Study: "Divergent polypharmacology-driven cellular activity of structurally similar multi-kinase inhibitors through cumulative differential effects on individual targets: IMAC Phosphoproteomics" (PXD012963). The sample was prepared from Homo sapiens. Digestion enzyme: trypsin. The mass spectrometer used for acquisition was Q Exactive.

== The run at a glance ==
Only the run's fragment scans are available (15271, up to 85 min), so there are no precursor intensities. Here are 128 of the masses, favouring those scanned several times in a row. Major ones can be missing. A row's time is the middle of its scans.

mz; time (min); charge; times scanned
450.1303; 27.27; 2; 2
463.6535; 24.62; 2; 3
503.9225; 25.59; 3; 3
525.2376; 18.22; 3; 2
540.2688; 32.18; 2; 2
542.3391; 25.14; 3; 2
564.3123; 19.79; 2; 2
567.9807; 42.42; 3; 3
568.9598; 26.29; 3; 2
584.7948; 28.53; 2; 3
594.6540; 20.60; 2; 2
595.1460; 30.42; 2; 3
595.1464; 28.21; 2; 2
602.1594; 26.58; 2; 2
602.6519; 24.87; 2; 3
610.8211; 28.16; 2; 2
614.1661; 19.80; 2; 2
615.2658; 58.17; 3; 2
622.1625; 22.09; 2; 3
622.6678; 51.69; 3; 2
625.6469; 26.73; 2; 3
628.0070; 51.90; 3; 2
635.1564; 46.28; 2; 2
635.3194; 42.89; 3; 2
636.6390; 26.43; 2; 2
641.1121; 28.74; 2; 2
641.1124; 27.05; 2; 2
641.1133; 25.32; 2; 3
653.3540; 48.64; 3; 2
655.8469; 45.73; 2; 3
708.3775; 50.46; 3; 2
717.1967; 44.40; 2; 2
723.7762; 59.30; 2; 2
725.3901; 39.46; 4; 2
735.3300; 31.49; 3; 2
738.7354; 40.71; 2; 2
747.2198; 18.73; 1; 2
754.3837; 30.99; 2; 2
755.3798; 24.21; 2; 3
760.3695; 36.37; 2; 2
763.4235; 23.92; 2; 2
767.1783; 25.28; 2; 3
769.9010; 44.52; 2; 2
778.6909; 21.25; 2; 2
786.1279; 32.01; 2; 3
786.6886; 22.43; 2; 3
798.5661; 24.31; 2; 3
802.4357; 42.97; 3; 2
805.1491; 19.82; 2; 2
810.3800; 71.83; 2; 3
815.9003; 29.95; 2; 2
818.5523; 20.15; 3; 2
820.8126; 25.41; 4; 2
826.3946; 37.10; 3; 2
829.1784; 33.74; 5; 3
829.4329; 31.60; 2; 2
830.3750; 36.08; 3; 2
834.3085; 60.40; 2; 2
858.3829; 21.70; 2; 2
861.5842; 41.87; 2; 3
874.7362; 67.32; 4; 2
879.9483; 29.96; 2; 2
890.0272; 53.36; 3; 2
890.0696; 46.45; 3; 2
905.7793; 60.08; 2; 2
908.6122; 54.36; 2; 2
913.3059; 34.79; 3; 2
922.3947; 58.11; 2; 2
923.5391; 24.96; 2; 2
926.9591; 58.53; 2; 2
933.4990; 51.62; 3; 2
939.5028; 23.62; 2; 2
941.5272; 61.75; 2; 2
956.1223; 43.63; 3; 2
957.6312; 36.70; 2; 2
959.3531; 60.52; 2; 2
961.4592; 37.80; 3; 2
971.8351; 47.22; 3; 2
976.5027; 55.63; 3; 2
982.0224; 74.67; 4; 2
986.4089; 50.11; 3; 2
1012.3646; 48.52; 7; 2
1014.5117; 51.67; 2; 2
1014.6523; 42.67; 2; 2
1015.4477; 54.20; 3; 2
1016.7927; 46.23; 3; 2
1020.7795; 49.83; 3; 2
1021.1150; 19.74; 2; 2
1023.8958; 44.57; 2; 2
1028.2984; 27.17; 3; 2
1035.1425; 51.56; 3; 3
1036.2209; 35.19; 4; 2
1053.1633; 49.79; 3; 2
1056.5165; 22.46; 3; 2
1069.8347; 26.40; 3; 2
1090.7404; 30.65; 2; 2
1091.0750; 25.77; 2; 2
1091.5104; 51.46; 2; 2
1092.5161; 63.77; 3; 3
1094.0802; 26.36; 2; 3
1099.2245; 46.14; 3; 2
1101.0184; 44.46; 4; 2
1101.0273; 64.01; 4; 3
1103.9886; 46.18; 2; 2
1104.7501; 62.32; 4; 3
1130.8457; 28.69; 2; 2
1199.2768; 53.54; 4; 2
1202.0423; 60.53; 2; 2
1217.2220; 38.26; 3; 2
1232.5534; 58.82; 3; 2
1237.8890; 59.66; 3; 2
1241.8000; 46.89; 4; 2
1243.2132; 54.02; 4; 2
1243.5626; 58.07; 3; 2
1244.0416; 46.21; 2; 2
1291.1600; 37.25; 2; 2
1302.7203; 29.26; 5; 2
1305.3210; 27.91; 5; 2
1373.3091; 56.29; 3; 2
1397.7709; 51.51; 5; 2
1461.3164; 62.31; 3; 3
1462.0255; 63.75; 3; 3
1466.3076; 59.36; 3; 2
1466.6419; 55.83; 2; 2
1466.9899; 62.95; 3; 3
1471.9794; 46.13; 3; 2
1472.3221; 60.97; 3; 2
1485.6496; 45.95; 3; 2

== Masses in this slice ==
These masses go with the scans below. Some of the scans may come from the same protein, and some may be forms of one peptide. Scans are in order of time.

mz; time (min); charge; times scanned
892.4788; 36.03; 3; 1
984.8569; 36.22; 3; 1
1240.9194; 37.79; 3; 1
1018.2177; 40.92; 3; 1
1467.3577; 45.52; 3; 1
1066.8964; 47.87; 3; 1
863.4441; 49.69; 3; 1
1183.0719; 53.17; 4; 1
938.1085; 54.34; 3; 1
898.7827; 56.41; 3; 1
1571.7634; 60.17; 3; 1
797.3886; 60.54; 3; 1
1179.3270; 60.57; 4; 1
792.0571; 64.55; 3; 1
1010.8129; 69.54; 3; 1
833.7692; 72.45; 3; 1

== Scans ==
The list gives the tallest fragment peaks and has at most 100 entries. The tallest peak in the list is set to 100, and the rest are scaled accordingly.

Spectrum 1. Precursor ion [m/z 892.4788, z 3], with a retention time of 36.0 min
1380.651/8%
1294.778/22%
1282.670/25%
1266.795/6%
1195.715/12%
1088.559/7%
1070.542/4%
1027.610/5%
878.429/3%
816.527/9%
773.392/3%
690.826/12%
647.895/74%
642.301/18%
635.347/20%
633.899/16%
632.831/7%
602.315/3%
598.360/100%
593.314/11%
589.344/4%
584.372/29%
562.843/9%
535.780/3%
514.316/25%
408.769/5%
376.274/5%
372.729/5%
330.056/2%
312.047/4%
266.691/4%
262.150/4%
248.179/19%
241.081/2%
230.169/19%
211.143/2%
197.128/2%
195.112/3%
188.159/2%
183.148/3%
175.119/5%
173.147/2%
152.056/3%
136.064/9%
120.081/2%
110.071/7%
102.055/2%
Annotation:
  175.12 y1 +R
  262.15 y2 +S
  635.35 y5 +PLY
  642.30 y11²⁺
  1380.65 y12 +P
  690.83 y12²⁺
  816.53 b3 +(+229.16)-TQK(+229.16)
  408.77 b3²⁺
  514.32 b5²⁺ +PN
  562.84 b6²⁺ +P
  1195.72 b7 +A
  598.36 b7²⁺
  1294.78 b8 +V
  647.90 b8²⁺
  878.43 y8-H3PO4
  1088.56 y10-H3PO4
  593.31 y11-H3PO4²⁺
  1282.67 y12-H3PO4
  1266.80 a8
  183.15 internal PL-CO
  195.11 internal PP
  197.13 internal VP
  211.14 internal PL
  230.17 tag ion
Peptide matches:
  (+229.16)-TQK(+229.16)PNPAVPPPLSSS(+79.97)PLYSR as its M+1 isotope: leaning
  (+229.16)-TQK(+229.16)PNPAVPPPLS(+79.97)SSPLYSR as its M+1 isotope: doubtful
  (+229.16)-TQK(+229.16)PNPAVPPPLSS(+79.97)SPLYSR as its M+1 isotope: doubtful
The doubt is over which residue is modified.
Source protein: GATOR1 complex protein DEPDC5 (DEPDC5, O75140)

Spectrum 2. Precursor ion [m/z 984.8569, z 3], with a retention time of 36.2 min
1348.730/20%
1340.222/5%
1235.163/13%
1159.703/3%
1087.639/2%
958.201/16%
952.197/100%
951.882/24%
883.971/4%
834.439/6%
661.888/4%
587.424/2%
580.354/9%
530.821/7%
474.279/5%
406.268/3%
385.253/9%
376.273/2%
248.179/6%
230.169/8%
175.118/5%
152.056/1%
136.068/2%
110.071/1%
Annotation:
  175.12 y1 +R
  385.25 y3 +PL
  587.42 b1 +(+229.16)-K(+229.16)
  474.28 b5²⁺
  530.82 b6²⁺ +I
  1159.70 b7 +V
  580.35 b7²⁺
  661.89 b8²⁺ +Y
  834.44 b11²⁺ +C(+57.02)GQ
  883.97 b12²⁺ +V
  406.27 y5-H3PO4²⁺
  1087.64 y7-H3PO4
  1235.16 b16-H3PO4²⁺
  230.17 tag ion
Peptide matches:
  (+229.16)-K(+229.16)SSGEIVYC(+57.02)GQVFEK(+229.16)S(+79.97)PLR as its M+1 isotope: confident
Source protein: Large ribosomal subunit protein eL20 (RPL18A, Q02543)

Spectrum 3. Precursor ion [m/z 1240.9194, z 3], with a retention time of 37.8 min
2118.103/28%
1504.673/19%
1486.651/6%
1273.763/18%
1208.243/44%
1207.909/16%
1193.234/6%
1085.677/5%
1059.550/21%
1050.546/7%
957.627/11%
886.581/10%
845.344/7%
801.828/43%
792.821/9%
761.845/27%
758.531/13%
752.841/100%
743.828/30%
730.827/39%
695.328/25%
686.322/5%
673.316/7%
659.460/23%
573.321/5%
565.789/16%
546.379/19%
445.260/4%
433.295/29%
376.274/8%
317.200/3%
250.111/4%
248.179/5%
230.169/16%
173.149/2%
Annotation:
  376.27 y1 +K(+229.16)
  433.30 y2 +G
  546.38 y3 +L
  659.46 y4 +L
  758.53 y5 +V
  886.58 y6 +Q
  957.63 y7 +A
  1085.68 y8 +Q
  1273.76 y10 +ST
  2118.10 y18
  1059.55 y18²⁺
  317.20 b1 +(+229.16)-S
  445.26 b2 +Q
  573.32 b3 +Q
  801.83 b13²⁺
  1050.55 y18-H2O²⁺
  565.79 b9-H3PO4²⁺
  695.33 b12-H3PO4²⁺
  1504.67 b13-H3PO4
  752.84 b13-H3PO4²⁺
  792.82 b13-H2O²⁺
  230.17 tag ion
Peptide matches:
  (+229.16)-SQQSSGRTS(+79.97)GSDDPGIC(+57.02)SNTDSTQAQVLLGK(+229.16) as its M+1 isotope: doubtful
  (+229.16)-SQQS(+79.97)SGRTSGSDDPGIC(+57.02)SNTDSTQAQVLLGK(+229.16) as its M+1 isotope: doubtful
  (+229.16)-SQQSS(+79.97)GRTSGSDDPGIC(+57.02)SNTDSTQAQVLLGK(+229.16) as its M+1 isotope: doubtful
  (+229.16)-SQQSSGRT(+79.97)SGSDDPGIC(+57.02)SNTDSTQAQVLLGK(+229.16) as its M+1 isotope: doubtful
The doubt is over which residue is modified.
Source protein: EH domain-binding protein 1 (EHBP1, Q8NDI1)

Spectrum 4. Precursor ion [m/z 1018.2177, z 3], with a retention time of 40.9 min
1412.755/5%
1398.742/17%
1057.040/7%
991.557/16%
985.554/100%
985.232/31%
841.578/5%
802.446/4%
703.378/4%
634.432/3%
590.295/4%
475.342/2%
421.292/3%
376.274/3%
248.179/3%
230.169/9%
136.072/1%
Annotation:
  376.27 y1 +K(+229.16)
  475.34 y2 +V
  841.58 y5 +PLR
  421.29 y5²⁺
  590.30 b4
  703.38 b5 +I
  802.45 b6 +V
  991.56 y6-NH3
  634.43 y7-H3PO4²⁺
  230.17 tag ion
Peptide matches:
  (+229.16)-SSGEIVYC(+57.02)GQVFEK(+229.16)S(+79.97)PLRVK(+229.16) as its M+2 isotope: fairly confident
Source protein: Large ribosomal subunit protein eL20 (RPL18A, Q02543)

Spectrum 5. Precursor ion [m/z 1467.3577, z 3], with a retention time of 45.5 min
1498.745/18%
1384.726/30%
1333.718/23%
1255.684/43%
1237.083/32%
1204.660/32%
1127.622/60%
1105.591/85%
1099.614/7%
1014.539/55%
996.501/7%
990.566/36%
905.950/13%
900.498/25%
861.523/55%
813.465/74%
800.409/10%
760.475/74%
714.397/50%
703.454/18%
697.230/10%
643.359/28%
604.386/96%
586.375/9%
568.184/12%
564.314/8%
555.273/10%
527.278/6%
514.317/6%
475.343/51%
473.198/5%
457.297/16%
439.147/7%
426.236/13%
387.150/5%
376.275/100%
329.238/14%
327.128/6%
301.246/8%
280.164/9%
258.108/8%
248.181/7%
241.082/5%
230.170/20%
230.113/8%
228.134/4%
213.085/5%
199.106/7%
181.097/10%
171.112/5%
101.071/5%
Annotation:
  376.28 y1 +K(+229.16)
  475.34 y2 +V
  604.39 y3 +E
  703.45 y4 +V
  760.48 y5 +G
  861.52 y6 +T
  990.57 y7 +E
  1105.59 y8 +D
  1204.66 y9 +V
  329.24 b1 +(+229.16)-V
  457.30 b2 +Q
  514.32 b3 +G
  643.36 b4 +E
  714.40 b5 +A
  813.47 b6 +V
  900.50 b7 +S
  1014.54 b8 +N
  1127.62 b9 +I
  1255.68 b10 +Q
  1384.73 b11 +E
  586.38 y3-H2O
  1237.08 y20-H3PO4²⁺
  301.25 a1
  171.11 internal AV
  181.10 internal TP-H2O
  199.11 internal TP
  228.13 internal NI
  230.11 internal TQ
  258.11 internal QE
  387.15 internal QEE
  426.24 internal PTVQ
  473.20 internal QENT
  555.27 internal PTVQE
  101.07 imm. Q
  230.17 tag ion
Peptide matches:
  (+229.16)-VQGEAVSNIQENTQTPTVQEES(+79.97)EEEEVDETGVEVK(+229.16) as its M+1 isotope: tentative
  (+229.16)-VQGEAVSNIQENTQT(+79.97)PTVQEESEEEEVDETGVEVK(+229.16) as its M+1 isotope: doubtful
  (+229.16)-VQGEAVSNIQENTQTPT(+79.97)VQEESEEEEVDETGVEVK(+229.16) as its M+1 isotope: doubtful
The doubt is over which residue is modified.
Source protein: Nascent polypeptide-associated complex subunit alpha (NACA, Q13765)

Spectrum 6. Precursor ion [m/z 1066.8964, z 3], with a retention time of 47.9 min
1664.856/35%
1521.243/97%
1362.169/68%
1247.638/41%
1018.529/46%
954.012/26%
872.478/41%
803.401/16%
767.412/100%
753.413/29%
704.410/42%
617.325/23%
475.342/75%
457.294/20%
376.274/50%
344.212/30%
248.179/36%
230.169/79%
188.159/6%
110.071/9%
Annotation:
  376.27 y1 +K(+229.16)
  475.34 y2 +V
  704.41 y4 +ND
  1664.86 y12
  344.21 b1 +(+229.16)-N
  457.29 b2 +I
  617.33 b3 +C(+57.02)
  803.40 b4 +W
  767.41 b9²⁺
  872.48 b11²⁺ +PL
  954.01 b12²⁺ +Y
  1018.53 b13²⁺ +E
  1247.64 b17²⁺
  1362.17 b19²⁺ +ND
  230.17 tag ion
Peptide matches:
  (+229.16)-NIC(+57.02)WGTQSK(+229.16)PLYETIEDNDVK(+229.16) as its M+1 isotope: confident
Source protein: Large ribosomal subunit protein mL65 (MRPS30, Q9NP92)

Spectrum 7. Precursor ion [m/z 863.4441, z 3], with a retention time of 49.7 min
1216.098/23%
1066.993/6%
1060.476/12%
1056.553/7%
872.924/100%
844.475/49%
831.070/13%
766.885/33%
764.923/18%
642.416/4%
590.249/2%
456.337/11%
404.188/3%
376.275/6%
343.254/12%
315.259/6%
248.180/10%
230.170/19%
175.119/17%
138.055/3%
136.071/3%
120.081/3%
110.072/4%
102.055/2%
Annotation:
  175.12 y1 +R
  404.19 y3 +ND
  590.25 y5 +GE
  1060.48 y9
  766.89 y11²⁺ +K(+229.16)D
  872.92 y13²⁺ +PD
  1066.99 y16²⁺ +WSD
  343.25 b1 +(+229.16)-L
  456.34 b2 +L
  642.42 b3 +W
  844.48 b5 +SD
  1056.55 b7 +PD
  764.92 b9²⁺ +K(+229.16)D
  315.26 a1
  102.06 imm. E
  230.17 tag ion
Peptide matches:
  (+229.16)-LLWSDPDK(+229.16)DVQGWGENDR: confident
Source protein: Serine/threonine-protein phosphatase PP1-alpha catalytic subunit (PPP1CA, P62136) (or a close relative)

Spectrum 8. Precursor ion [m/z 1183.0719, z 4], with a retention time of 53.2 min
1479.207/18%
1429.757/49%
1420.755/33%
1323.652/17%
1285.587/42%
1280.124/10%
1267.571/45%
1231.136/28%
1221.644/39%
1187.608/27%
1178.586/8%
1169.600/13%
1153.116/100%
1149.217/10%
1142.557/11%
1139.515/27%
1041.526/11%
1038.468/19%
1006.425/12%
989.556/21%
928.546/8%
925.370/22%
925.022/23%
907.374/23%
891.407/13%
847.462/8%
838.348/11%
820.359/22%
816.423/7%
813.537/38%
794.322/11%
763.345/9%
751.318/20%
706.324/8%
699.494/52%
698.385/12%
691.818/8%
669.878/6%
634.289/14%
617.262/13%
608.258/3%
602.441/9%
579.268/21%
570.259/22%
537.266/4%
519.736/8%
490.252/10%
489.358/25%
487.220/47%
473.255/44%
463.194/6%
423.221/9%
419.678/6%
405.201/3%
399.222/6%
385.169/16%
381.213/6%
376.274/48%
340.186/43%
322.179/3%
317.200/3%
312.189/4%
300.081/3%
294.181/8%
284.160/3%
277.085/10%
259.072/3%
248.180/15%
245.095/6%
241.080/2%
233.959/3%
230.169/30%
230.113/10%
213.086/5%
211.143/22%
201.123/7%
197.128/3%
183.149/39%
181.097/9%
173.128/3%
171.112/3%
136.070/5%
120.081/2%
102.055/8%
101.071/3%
Annotation:
  376.27 y1 +K(+229.16)
  489.36 y2 +L
  602.44 y3 +L
  699.49 y4 +P
  813.54 y5 +N
  669.88 y10²⁺
  698.39 y11²⁺ +G
  925.02 y15²⁺
  1153.12 y19²⁺
  317.20 b1 +(+229.16)-S
  1231.14 y21-H2O²⁺
  473.26 b3-H3PO4
  751.32 b5-H2O
  838.35 b6-H3PO4
  1038.47 b8-H3PO4
  1139.52 b9-H3PO4
  1267.57 b10-H3PO4
  294.18 internal PTL-H2O
  312.19 internal PTL
  340.19 internal PIE
  399.22 internal PTLS
  487.22 internal PIEM(+15.99)
  101.07 imm. Q
  102.06 imm. E
  230.17 tag ion
Peptide matches:
  (+229.16)-SSS(+79.97)PTS(+79.97)SLTQPIEM(+15.99)PTLSSSPTEERPTVGPGQQDNPLLK(+229.16) as its M+1 isotope: tentative
  (+229.16)-SSS(+79.97)PT(+79.97)SSLTQPIEM(+15.99)PTLSSSPTEERPTVGPGQQDNPLLK(+229.16) as its M+1 isotope: doubtful
  (+229.16)-SS(+79.97)SPTS(+79.97)SLTQPIEM(+15.99)PTLSSSPTEERPTVGPGQQDNPLLK(+229.16) as its M+1 isotope: doubtful
  (+229.16)-SS(+79.97)SPT(+79.97)SSLTQPIEM(+15.99)PTLSSSPTEERPTVGPGQQDNPLLK(+229.16) as its M+1 isotope: doubtful
The doubt is over which residue is modified.
Source protein: Lysine-specific demethylase 3B (KDM3B, Q7LBC6), if the peptide is right

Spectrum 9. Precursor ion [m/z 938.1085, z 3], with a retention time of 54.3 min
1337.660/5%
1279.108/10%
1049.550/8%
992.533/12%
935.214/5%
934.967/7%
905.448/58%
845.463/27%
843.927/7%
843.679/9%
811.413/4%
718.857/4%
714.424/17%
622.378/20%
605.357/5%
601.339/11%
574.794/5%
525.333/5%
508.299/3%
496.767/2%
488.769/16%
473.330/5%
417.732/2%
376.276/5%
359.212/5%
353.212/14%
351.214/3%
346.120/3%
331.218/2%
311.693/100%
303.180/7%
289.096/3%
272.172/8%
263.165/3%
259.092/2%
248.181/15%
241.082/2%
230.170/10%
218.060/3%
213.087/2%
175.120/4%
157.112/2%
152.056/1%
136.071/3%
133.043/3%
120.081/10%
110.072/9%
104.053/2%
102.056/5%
Annotation:
  175.12 y1 +R
  272.17 y2 +P
  263.17 y4²⁺ +PR
  622.38 y5 +P
  311.69 y5²⁺
  359.21 b1 +(+229.16)-E
  601.34 b3 +LE
  714.42 b4 +L
  845.46 b5 +M
  992.53 b6 +F
  1049.55 b7 +G
  508.30 y4-NH3
  605.36 y5-NH3
  303.18 y5-NH3²⁺
  353.21 y6-H3PO4²⁺
  417.73 y7-H3PO4²⁺
  488.77 y9-H3PO4²⁺
  574.79 y11-H3PO4²⁺
  331.22 a1
  218.06 internal GC(+57.02)
  289.10 internal C(+57.02)Q
  346.12 internal GC(+57.02)Q
  351.21 internal PPR
  102.06 imm. E
  104.05 imm. M
  120.08 imm. F
  133.04 imm. C(cam)
  230.17 tag ion
Peptide matches:
  (+229.16)-ELELMFGC(+57.02)QVEGDAAET(+79.97)PPRPR as its M+1 isotope: confident
Source protein: Dual specificity mitogen-activated protein kinase kinase 1 (MAP2K1, Q02750)

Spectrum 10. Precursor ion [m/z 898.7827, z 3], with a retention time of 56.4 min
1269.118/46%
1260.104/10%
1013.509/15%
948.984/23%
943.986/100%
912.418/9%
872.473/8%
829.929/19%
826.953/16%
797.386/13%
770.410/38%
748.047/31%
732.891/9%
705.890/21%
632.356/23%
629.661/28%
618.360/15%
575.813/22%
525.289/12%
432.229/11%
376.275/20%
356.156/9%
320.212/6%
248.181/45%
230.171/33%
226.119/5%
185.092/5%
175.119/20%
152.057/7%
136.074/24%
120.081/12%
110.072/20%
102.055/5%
Annotation:
  175.12 y1 +R
  797.39 y6
  912.42 y7 +D
  432.23 b2 +(+229.16)-SD
  525.29 b5²⁺ +MK(+229.16)E
  575.81 b6²⁺ +T
  632.36 b7²⁺ +I
  705.89 b8²⁺ +F
  770.41 b9²⁺ +E
  826.95 b10²⁺ +L
  948.98 b12²⁺ +ED
  1013.51 b13²⁺ +E
  102.06 imm. E
  110.07 imm. H
  120.08 imm. F
  230.17 tag ion
Peptide matches:
  (+229.16)-SDMK(+229.16)ETIFELEDEVEQHR as its M+1 isotope: confident
Source protein: Cytospin-A (SPECC1L, Q69YQ0)

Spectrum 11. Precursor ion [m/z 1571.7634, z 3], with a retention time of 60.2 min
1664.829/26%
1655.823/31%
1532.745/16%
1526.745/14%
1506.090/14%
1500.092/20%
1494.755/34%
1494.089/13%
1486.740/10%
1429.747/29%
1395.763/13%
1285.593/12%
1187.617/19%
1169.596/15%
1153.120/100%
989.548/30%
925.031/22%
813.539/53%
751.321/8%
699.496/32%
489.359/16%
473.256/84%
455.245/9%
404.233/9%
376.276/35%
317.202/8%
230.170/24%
Annotation:
  376.28 y1 +K(+229.16)
  489.36 y2 +L
  699.50 y4 +PL
  813.54 y5 +N
  925.03 y15²⁺
  989.55 y16²⁺ +E
  1153.12 y19²⁺ +PTE
  317.20 b1 +(+229.16)-S
  404.23 b2 +S
  1285.59 b10
  473.26 b3-H3PO4
  751.32 b5-H2O
  1187.62 b10-H3PO4
  230.17 tag ion
Peptide matches:
  (+229.16)-SSS(+79.97)PTSSLTQPIEMPTLSSS(+79.97)PTEERPTVGPGQQDNPLLK(+229.16) as its M+1 isotope: leaning
  (+229.16)-SSS(+79.97)PTSSLTQPIEMPTLS(+79.97)SSPTEERPTVGPGQQDNPLLK(+229.16) as its M+1 isotope: doubtful
The doubt is over which residue is modified.
Source protein: Lysine-specific demethylase 3B (KDM3B, Q7LBC6), if the peptide is right

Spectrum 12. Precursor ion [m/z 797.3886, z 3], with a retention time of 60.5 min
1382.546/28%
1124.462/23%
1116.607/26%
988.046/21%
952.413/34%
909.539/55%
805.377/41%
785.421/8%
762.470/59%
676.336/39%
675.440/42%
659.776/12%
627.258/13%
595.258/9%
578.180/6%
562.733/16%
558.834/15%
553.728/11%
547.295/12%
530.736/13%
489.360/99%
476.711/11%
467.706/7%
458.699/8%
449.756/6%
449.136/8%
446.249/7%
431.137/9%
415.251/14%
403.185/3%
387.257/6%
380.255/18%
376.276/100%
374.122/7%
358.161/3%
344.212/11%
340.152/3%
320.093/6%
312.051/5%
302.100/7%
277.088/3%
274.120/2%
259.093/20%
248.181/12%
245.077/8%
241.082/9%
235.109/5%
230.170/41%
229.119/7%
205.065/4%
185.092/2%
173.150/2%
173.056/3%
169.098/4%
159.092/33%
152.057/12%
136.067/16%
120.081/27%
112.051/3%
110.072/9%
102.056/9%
Annotation:
  376.28 y1 +K(+229.16)
  489.36 y2 +L
  675.44 y3 +W
  762.47 y4 +S
  909.54 y5 +F
  446.25 b2 +(+229.16)-SE
  547.30 b3 +T
  676.34 b4 +E
  805.38 b5 +E
  952.41 b6 +M(+15.99)
  1124.46 b8 +GD
  1382.55 b10 +EE
  173.06 internal GD
  205.07 internal M(+15.99)G
  229.12 internal EV
  235.11 internal FS
  241.08 internal EE-H2O
  245.08 internal DE
  259.09 internal EE
  274.12 internal SW
  302.10 internal GDE
  320.09 internal M(+15.99)GD
  340.15 internal EEV-H2O
  358.16 internal EEV
  374.12 internal DEE
  449.14 internal EM(+15.99)GD
  102.06 imm. E
  120.08 imm. F
  159.09 imm. W
  230.17 tag ion
Peptide matches:
  (+229.16)-SETEEM(+15.99)GDEEVFSWLK(+229.16): confident
Source protein: Lysine-specific demethylase 3B (KDM3B, Q7LBC6)

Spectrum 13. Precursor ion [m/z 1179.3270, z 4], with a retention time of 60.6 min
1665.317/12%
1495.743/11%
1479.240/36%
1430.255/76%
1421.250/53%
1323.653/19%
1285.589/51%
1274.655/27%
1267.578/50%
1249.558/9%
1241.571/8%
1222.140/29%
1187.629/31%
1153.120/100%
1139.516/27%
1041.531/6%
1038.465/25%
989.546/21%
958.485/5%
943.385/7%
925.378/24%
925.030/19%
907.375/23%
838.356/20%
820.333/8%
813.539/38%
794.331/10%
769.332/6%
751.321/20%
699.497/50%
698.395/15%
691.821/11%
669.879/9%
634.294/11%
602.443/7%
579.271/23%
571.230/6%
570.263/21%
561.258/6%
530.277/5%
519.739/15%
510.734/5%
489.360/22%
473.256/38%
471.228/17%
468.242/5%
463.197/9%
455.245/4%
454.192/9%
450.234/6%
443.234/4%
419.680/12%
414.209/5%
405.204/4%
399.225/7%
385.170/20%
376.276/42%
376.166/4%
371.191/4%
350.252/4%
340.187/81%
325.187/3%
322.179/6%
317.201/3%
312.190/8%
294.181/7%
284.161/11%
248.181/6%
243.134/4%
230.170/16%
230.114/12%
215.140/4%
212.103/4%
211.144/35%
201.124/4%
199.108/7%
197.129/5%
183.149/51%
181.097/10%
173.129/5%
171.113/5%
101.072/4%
Annotation:
  376.28 y1 +K(+229.16)
  489.36 y2 +L
  602.44 y3 +L
  699.50 y4 +P
  350.25 y4²⁺
  813.54 y5 +N
  669.88 y10²⁺
  698.40 y11²⁺ +G
  925.03 y15²⁺
  989.55 y16²⁺ +E
  1153.12 y19²⁺ +PTE
  1323.65 y22²⁺ +SSS(+79.97)
  1479.24 y25²⁺ +PTL
  317.20 b1 +(+229.16)-S
  571.23 b3 +SS(+79.97)
  769.33 b5 +PT
  1285.59 b10
  1274.66 y22-H3PO4²⁺
  1430.26 y25-H3PO4²⁺
  473.26 b3-H3PO4
  751.32 b5-H2O
  838.36 b6-H2O
  925.38 b7-H2O
  1038.47 b8-H2O
  1139.52 b9-H2O
  1267.58 b10-H2O
  171.11 internal PT-CO
  173.13 internal SL-CO
  181.10 internal PT-H2O
  183.15 internal PI-CO
  197.13 internal LT-H2O
  199.11 internal PT
  201.12 internal SL
  211.14 internal PI
  212.10 internal NP
  215.14 internal LT
  230.11 internal TQ
  243.13 internal IE
  294.18 internal PTL-H2O
  312.19 internal PTL
  322.18 internal PIE-H2O
  325.19 internal NPL
  340.19 internal PIE
  399.23 internal PTLS
  443.23 internal MPTL
  468.24 internal QPIE
  471.23 internal PIEM
  101.07 imm. Q
  230.17 tag ion
Peptide matches:
  (+229.16)-SSS(+79.97)PTSSLTQPIEMPTLSSS(+79.97)PTEERPTVGPGQQDNPLLK(+229.16) as its M+2 isotope: doubtful
  (+229.16)-SSS(+79.97)PTS(+79.97)SLTQPIEMPTLSSSPTEERPTVGPGQQDNPLLK(+229.16) as its M+2 isotope: doubtful
  (+229.16)-SS(+79.97)SPTSSLTQPIEMPTLSSS(+79.97)PTEERPTVGPGQQDNPLLK(+229.16) as its M+2 isotope: doubtful
  (+229.16)-SSS(+79.97)PTSSLTQPIEMPTLSS(+79.97)SPTEERPTVGPGQQDNPLLK(+229.16) as its M+2 isotope: doubtful
The doubt is over which residue is modified.
Source protein: Lysine-specific demethylase 3B (KDM3B, Q7LBC6), if the peptide is right

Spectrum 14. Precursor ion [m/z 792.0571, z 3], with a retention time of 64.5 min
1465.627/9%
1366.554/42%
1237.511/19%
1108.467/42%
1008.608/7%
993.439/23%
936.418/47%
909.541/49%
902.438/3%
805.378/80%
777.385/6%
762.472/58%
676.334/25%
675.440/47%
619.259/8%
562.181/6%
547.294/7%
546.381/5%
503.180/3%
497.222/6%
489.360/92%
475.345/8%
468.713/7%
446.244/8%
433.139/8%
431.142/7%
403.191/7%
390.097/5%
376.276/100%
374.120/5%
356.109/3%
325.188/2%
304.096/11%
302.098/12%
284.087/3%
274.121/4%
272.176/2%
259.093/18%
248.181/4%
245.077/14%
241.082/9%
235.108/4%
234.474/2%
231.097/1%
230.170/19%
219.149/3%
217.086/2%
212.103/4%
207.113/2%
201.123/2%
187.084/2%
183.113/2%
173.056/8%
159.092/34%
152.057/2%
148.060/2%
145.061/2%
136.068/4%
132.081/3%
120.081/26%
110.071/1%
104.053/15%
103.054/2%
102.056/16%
Against scan 12, the neutral mass is about 15.99 Da lighter. Shared peaks include scan 12's b3, b4, b5, y1, y2, y3, y4 and y5. Moved by the same mass: scan 12's b6 to 936.42, b8 to 1108.47, b10 to 1366.55.
Annotation:
  376.28 y1 +K(+229.16)
  489.36 y2 +L
  675.44 y3 +W
  762.47 y4 +S
  909.54 y5 +F
  1008.61 y6 +V
  446.24 b2 +(+229.16)-SE
  547.29 b3 +T
  676.33 b4 +E
  805.38 b5 +E
  936.42 b6 +M
  993.44 b7 +G
  1108.47 b8 +D
  1237.51 b9 +E
  1366.55 b10 +E
  1465.63 b11 +V
  777.39 a5
  145.06 internal GD-CO
  173.06 internal GD
  207.11 internal FS-CO
  231.10 internal ET
  235.11 internal FS
  241.08 internal EE-H2O
  245.08 internal DE
  259.09 internal EE
  274.12 internal SW
  284.09 internal GDE-H2O
  302.10 internal GDE
  304.10 internal MGD
  356.11 internal DEE-H2O
  374.12 internal DEE
  431.14 internal GDEE
  433.14 internal EMGD
  102.06 imm. E
  104.05 imm. M
  120.08 imm. F
  159.09 imm. W
  230.17 tag ion
Peptide matches:
  (+229.16)-SETEEMGDEEVFSWLK(+229.16): confident
Source protein: Lysine-specific demethylase 3B (KDM3B, Q7LBC6)

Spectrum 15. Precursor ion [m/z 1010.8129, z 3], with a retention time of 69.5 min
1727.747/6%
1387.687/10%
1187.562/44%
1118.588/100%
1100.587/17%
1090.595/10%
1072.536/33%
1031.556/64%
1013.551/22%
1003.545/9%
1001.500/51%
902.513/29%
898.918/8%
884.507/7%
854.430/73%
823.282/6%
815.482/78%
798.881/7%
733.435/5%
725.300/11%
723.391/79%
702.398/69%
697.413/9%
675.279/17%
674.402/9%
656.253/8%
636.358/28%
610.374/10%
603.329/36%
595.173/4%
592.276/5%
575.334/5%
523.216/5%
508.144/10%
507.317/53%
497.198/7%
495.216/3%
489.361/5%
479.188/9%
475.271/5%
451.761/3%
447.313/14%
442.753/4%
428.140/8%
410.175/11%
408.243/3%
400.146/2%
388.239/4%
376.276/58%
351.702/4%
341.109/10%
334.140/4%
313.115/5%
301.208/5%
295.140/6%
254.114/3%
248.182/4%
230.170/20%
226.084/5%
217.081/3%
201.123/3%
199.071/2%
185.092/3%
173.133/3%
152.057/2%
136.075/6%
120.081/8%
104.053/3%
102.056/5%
Annotation:
  376.28 y1 +K(+229.16)
  507.32 y2 +M
  636.36 y3 +E
  723.39 y4 +S
  854.43 y5 +M
  1001.50 y6 +F
  1072.54 y7 +A
  1187.56 y8 +D
  1387.69 y10 +SL
  301.21 b1 +(+229.16)-A
  388.24 b2 +S
  475.27 b3 +S
  603.33 b4 +Q
  702.40 b5 +V
  815.48 b6 +L
  902.51 b7 +S
  1031.56 b8 +E
  1118.59 b9 +S
  884.51 b7-H2O
  1013.55 b8-H2O
  1100.59 b9-H2O
  575.33 a4
  674.40 a5
  1090.60 a9
  199.07 internal SE-H2O
  201.12 internal LS
  217.08 internal SE
  334.14 internal DAF
  102.06 imm. E
  104.05 imm. M
  120.08 imm. F
  230.17 tag ion
Peptide matches:
  (+229.16)-ASSQVLSESP(+15.99)S(+79.97)QDSLDAFMSEMK(+229.16) as its M+2 isotope: confident
Source protein: Kanadaptin (SLC4A1AP, Q9BWU0)

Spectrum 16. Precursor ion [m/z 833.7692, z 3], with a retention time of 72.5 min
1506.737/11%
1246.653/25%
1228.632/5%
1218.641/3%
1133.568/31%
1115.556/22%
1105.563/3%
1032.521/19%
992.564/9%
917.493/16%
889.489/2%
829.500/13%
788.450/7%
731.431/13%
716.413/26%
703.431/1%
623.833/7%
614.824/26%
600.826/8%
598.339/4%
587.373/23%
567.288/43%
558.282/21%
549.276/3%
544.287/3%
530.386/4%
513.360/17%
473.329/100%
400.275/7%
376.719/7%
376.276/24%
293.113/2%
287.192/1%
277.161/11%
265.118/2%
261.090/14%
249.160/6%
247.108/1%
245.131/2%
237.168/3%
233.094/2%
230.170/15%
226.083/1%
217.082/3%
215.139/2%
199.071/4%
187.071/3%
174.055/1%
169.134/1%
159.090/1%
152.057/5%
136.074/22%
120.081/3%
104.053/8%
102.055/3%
Annotation:
  376.28 y1 +K(+229.16)
  174.06 b1 +(+42.01)-M
  1105.56 b7
  1218.64 b8 +L
  788.45 b9²⁺ +K(+229.16)
  544.29 b7-H2O²⁺
  600.83 b8-H2O²⁺
  102.06 imm. E
  104.05 imm. M
  230.17 tag ion
Peptide matches:
  (+42.01)-MESMLNK(+229.16)LK(+229.16)S(+79.97)T(+79.97)VTK(+229.16): doubtful
  (+42.01)-MESMLNK(+229.16)LK(+229.16)S(+79.97)TVT(+79.97)K(+229.16): doubtful
  (+42.01)-MESMLNK(+229.16)LK(+229.16)ST(+79.97)VT(+79.97)K(+229.16): doubtful
The doubt is over which residue is modified.
Source protein: SCY1-like protein 2 (SCYL2, Q6P3W7), if the peptide is right

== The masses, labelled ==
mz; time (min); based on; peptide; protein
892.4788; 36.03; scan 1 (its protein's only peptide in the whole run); (+229.16)-TQK(+229.16)PNPAVPPPLSSS(+79.97)PLYSR as its M+1 isotope (site uncertain); DEPDC5 (rests on one peptide)
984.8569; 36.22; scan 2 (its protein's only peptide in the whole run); (+229.16)-K(+229.16)SSGEIVYC(+57.02)GQVFEK(+229.16)S(+79.97)PLR as its M+1 isotope; RPL18A (rests on one peptide)
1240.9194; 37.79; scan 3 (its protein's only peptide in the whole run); (+229.16)-SQQSSGRTS(+79.97)GSDDPGIC(+57.02)SNTDSTQAQVLLGK(+229.16) as its M+1 isotope (site uncertain); EHBP1 (rests on one peptide)
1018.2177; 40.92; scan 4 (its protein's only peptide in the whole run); (+229.16)-SSGEIVYC(+57.02)GQVFEK(+229.16)S(+79.97)PLRVK(+229.16) as its M+2 isotope; RPL18A (rests on one peptide)
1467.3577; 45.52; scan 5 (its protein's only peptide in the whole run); (+229.16)-VQGEAVSNIQENTQTPTVQEES(+79.97)EEEEVDETGVEVK(+229.16) as its M+1 isotope (site uncertain); NACA (rests on one peptide)
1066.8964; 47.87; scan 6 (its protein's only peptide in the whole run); (+229.16)-NIC(+57.02)WGTQSK(+229.16)PLYETIEDNDVK(+229.16) as its M+1 isotope; MRPS30 (rests on one peptide)
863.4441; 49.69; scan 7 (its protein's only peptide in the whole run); (+229.16)-LLWSDPDK(+229.16)DVQGWGENDR; PPP1CA (or a close relative) (rests on one peptide)
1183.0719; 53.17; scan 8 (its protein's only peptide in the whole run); (+229.16)-SSS(+79.97)PTS(+79.97)SLTQPIEM(+15.99)PTLSSSPTEERPTVGPGQQDNPLLK(+229.16) as its M+1 isotope (only a guess); KDM3B, if the peptide is right (rests on one peptide)
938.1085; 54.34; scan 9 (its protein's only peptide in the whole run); (+229.16)-ELELMFGC(+57.02)QVEGDAAET(+79.97)PPRPR as its M+1 isotope; MAP2K1 (rests on one peptide)
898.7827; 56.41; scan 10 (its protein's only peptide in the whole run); (+229.16)-SDMK(+229.16)ETIFELEDEVEQHR as its M+1 isotope; SPECC1L (rests on one peptide)
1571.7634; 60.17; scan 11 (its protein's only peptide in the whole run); (+229.16)-SSS(+79.97)PTSSLTQPIEMPTLSSS(+79.97)PTEERPTVGPGQQDNPLLK(+229.16) as its M+1 isotope (uncertain); KDM3B, if the peptide is right (rests on one peptide)
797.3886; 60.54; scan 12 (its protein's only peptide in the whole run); (+229.16)-SETEEM(+15.99)GDEEVFSWLK(+229.16); KDM3B (rests on one peptide)
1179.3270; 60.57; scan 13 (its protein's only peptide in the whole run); (+229.16)-SSS(+79.97)PTSSLTQPIEMPTLSSS(+79.97)PTEERPTVGPGQQDNPLLK(+229.16) as its M+2 isotope (only a guess); KDM3B, if the peptide is right (rests on one peptide)
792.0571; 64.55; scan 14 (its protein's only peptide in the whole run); (+229.16)-SETEEMGDEEVFSWLK(+229.16); KDM3B (rests on one peptide)
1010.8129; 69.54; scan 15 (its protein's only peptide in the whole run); (+229.16)-ASSQVLSESP(+15.99)S(+79.97)QDSLDAFMSEMK(+229.16) as its M+2 isotope; SLC4A1AP (rests on one peptide)
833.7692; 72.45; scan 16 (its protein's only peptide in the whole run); (+42.01)-MESMLNK(+229.16)LK(+229.16)S(+79.97)T(+79.97)VTK(+229.16) (only a guess); SCYL2, if the peptide is right (rests on one peptide)

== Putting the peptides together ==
- Scans 2 and 4: 2 peptides of Large ribosomal subunit protein eL20 (RPL18A, Q02543). These scans cover residues 56-76 of its 176 residues.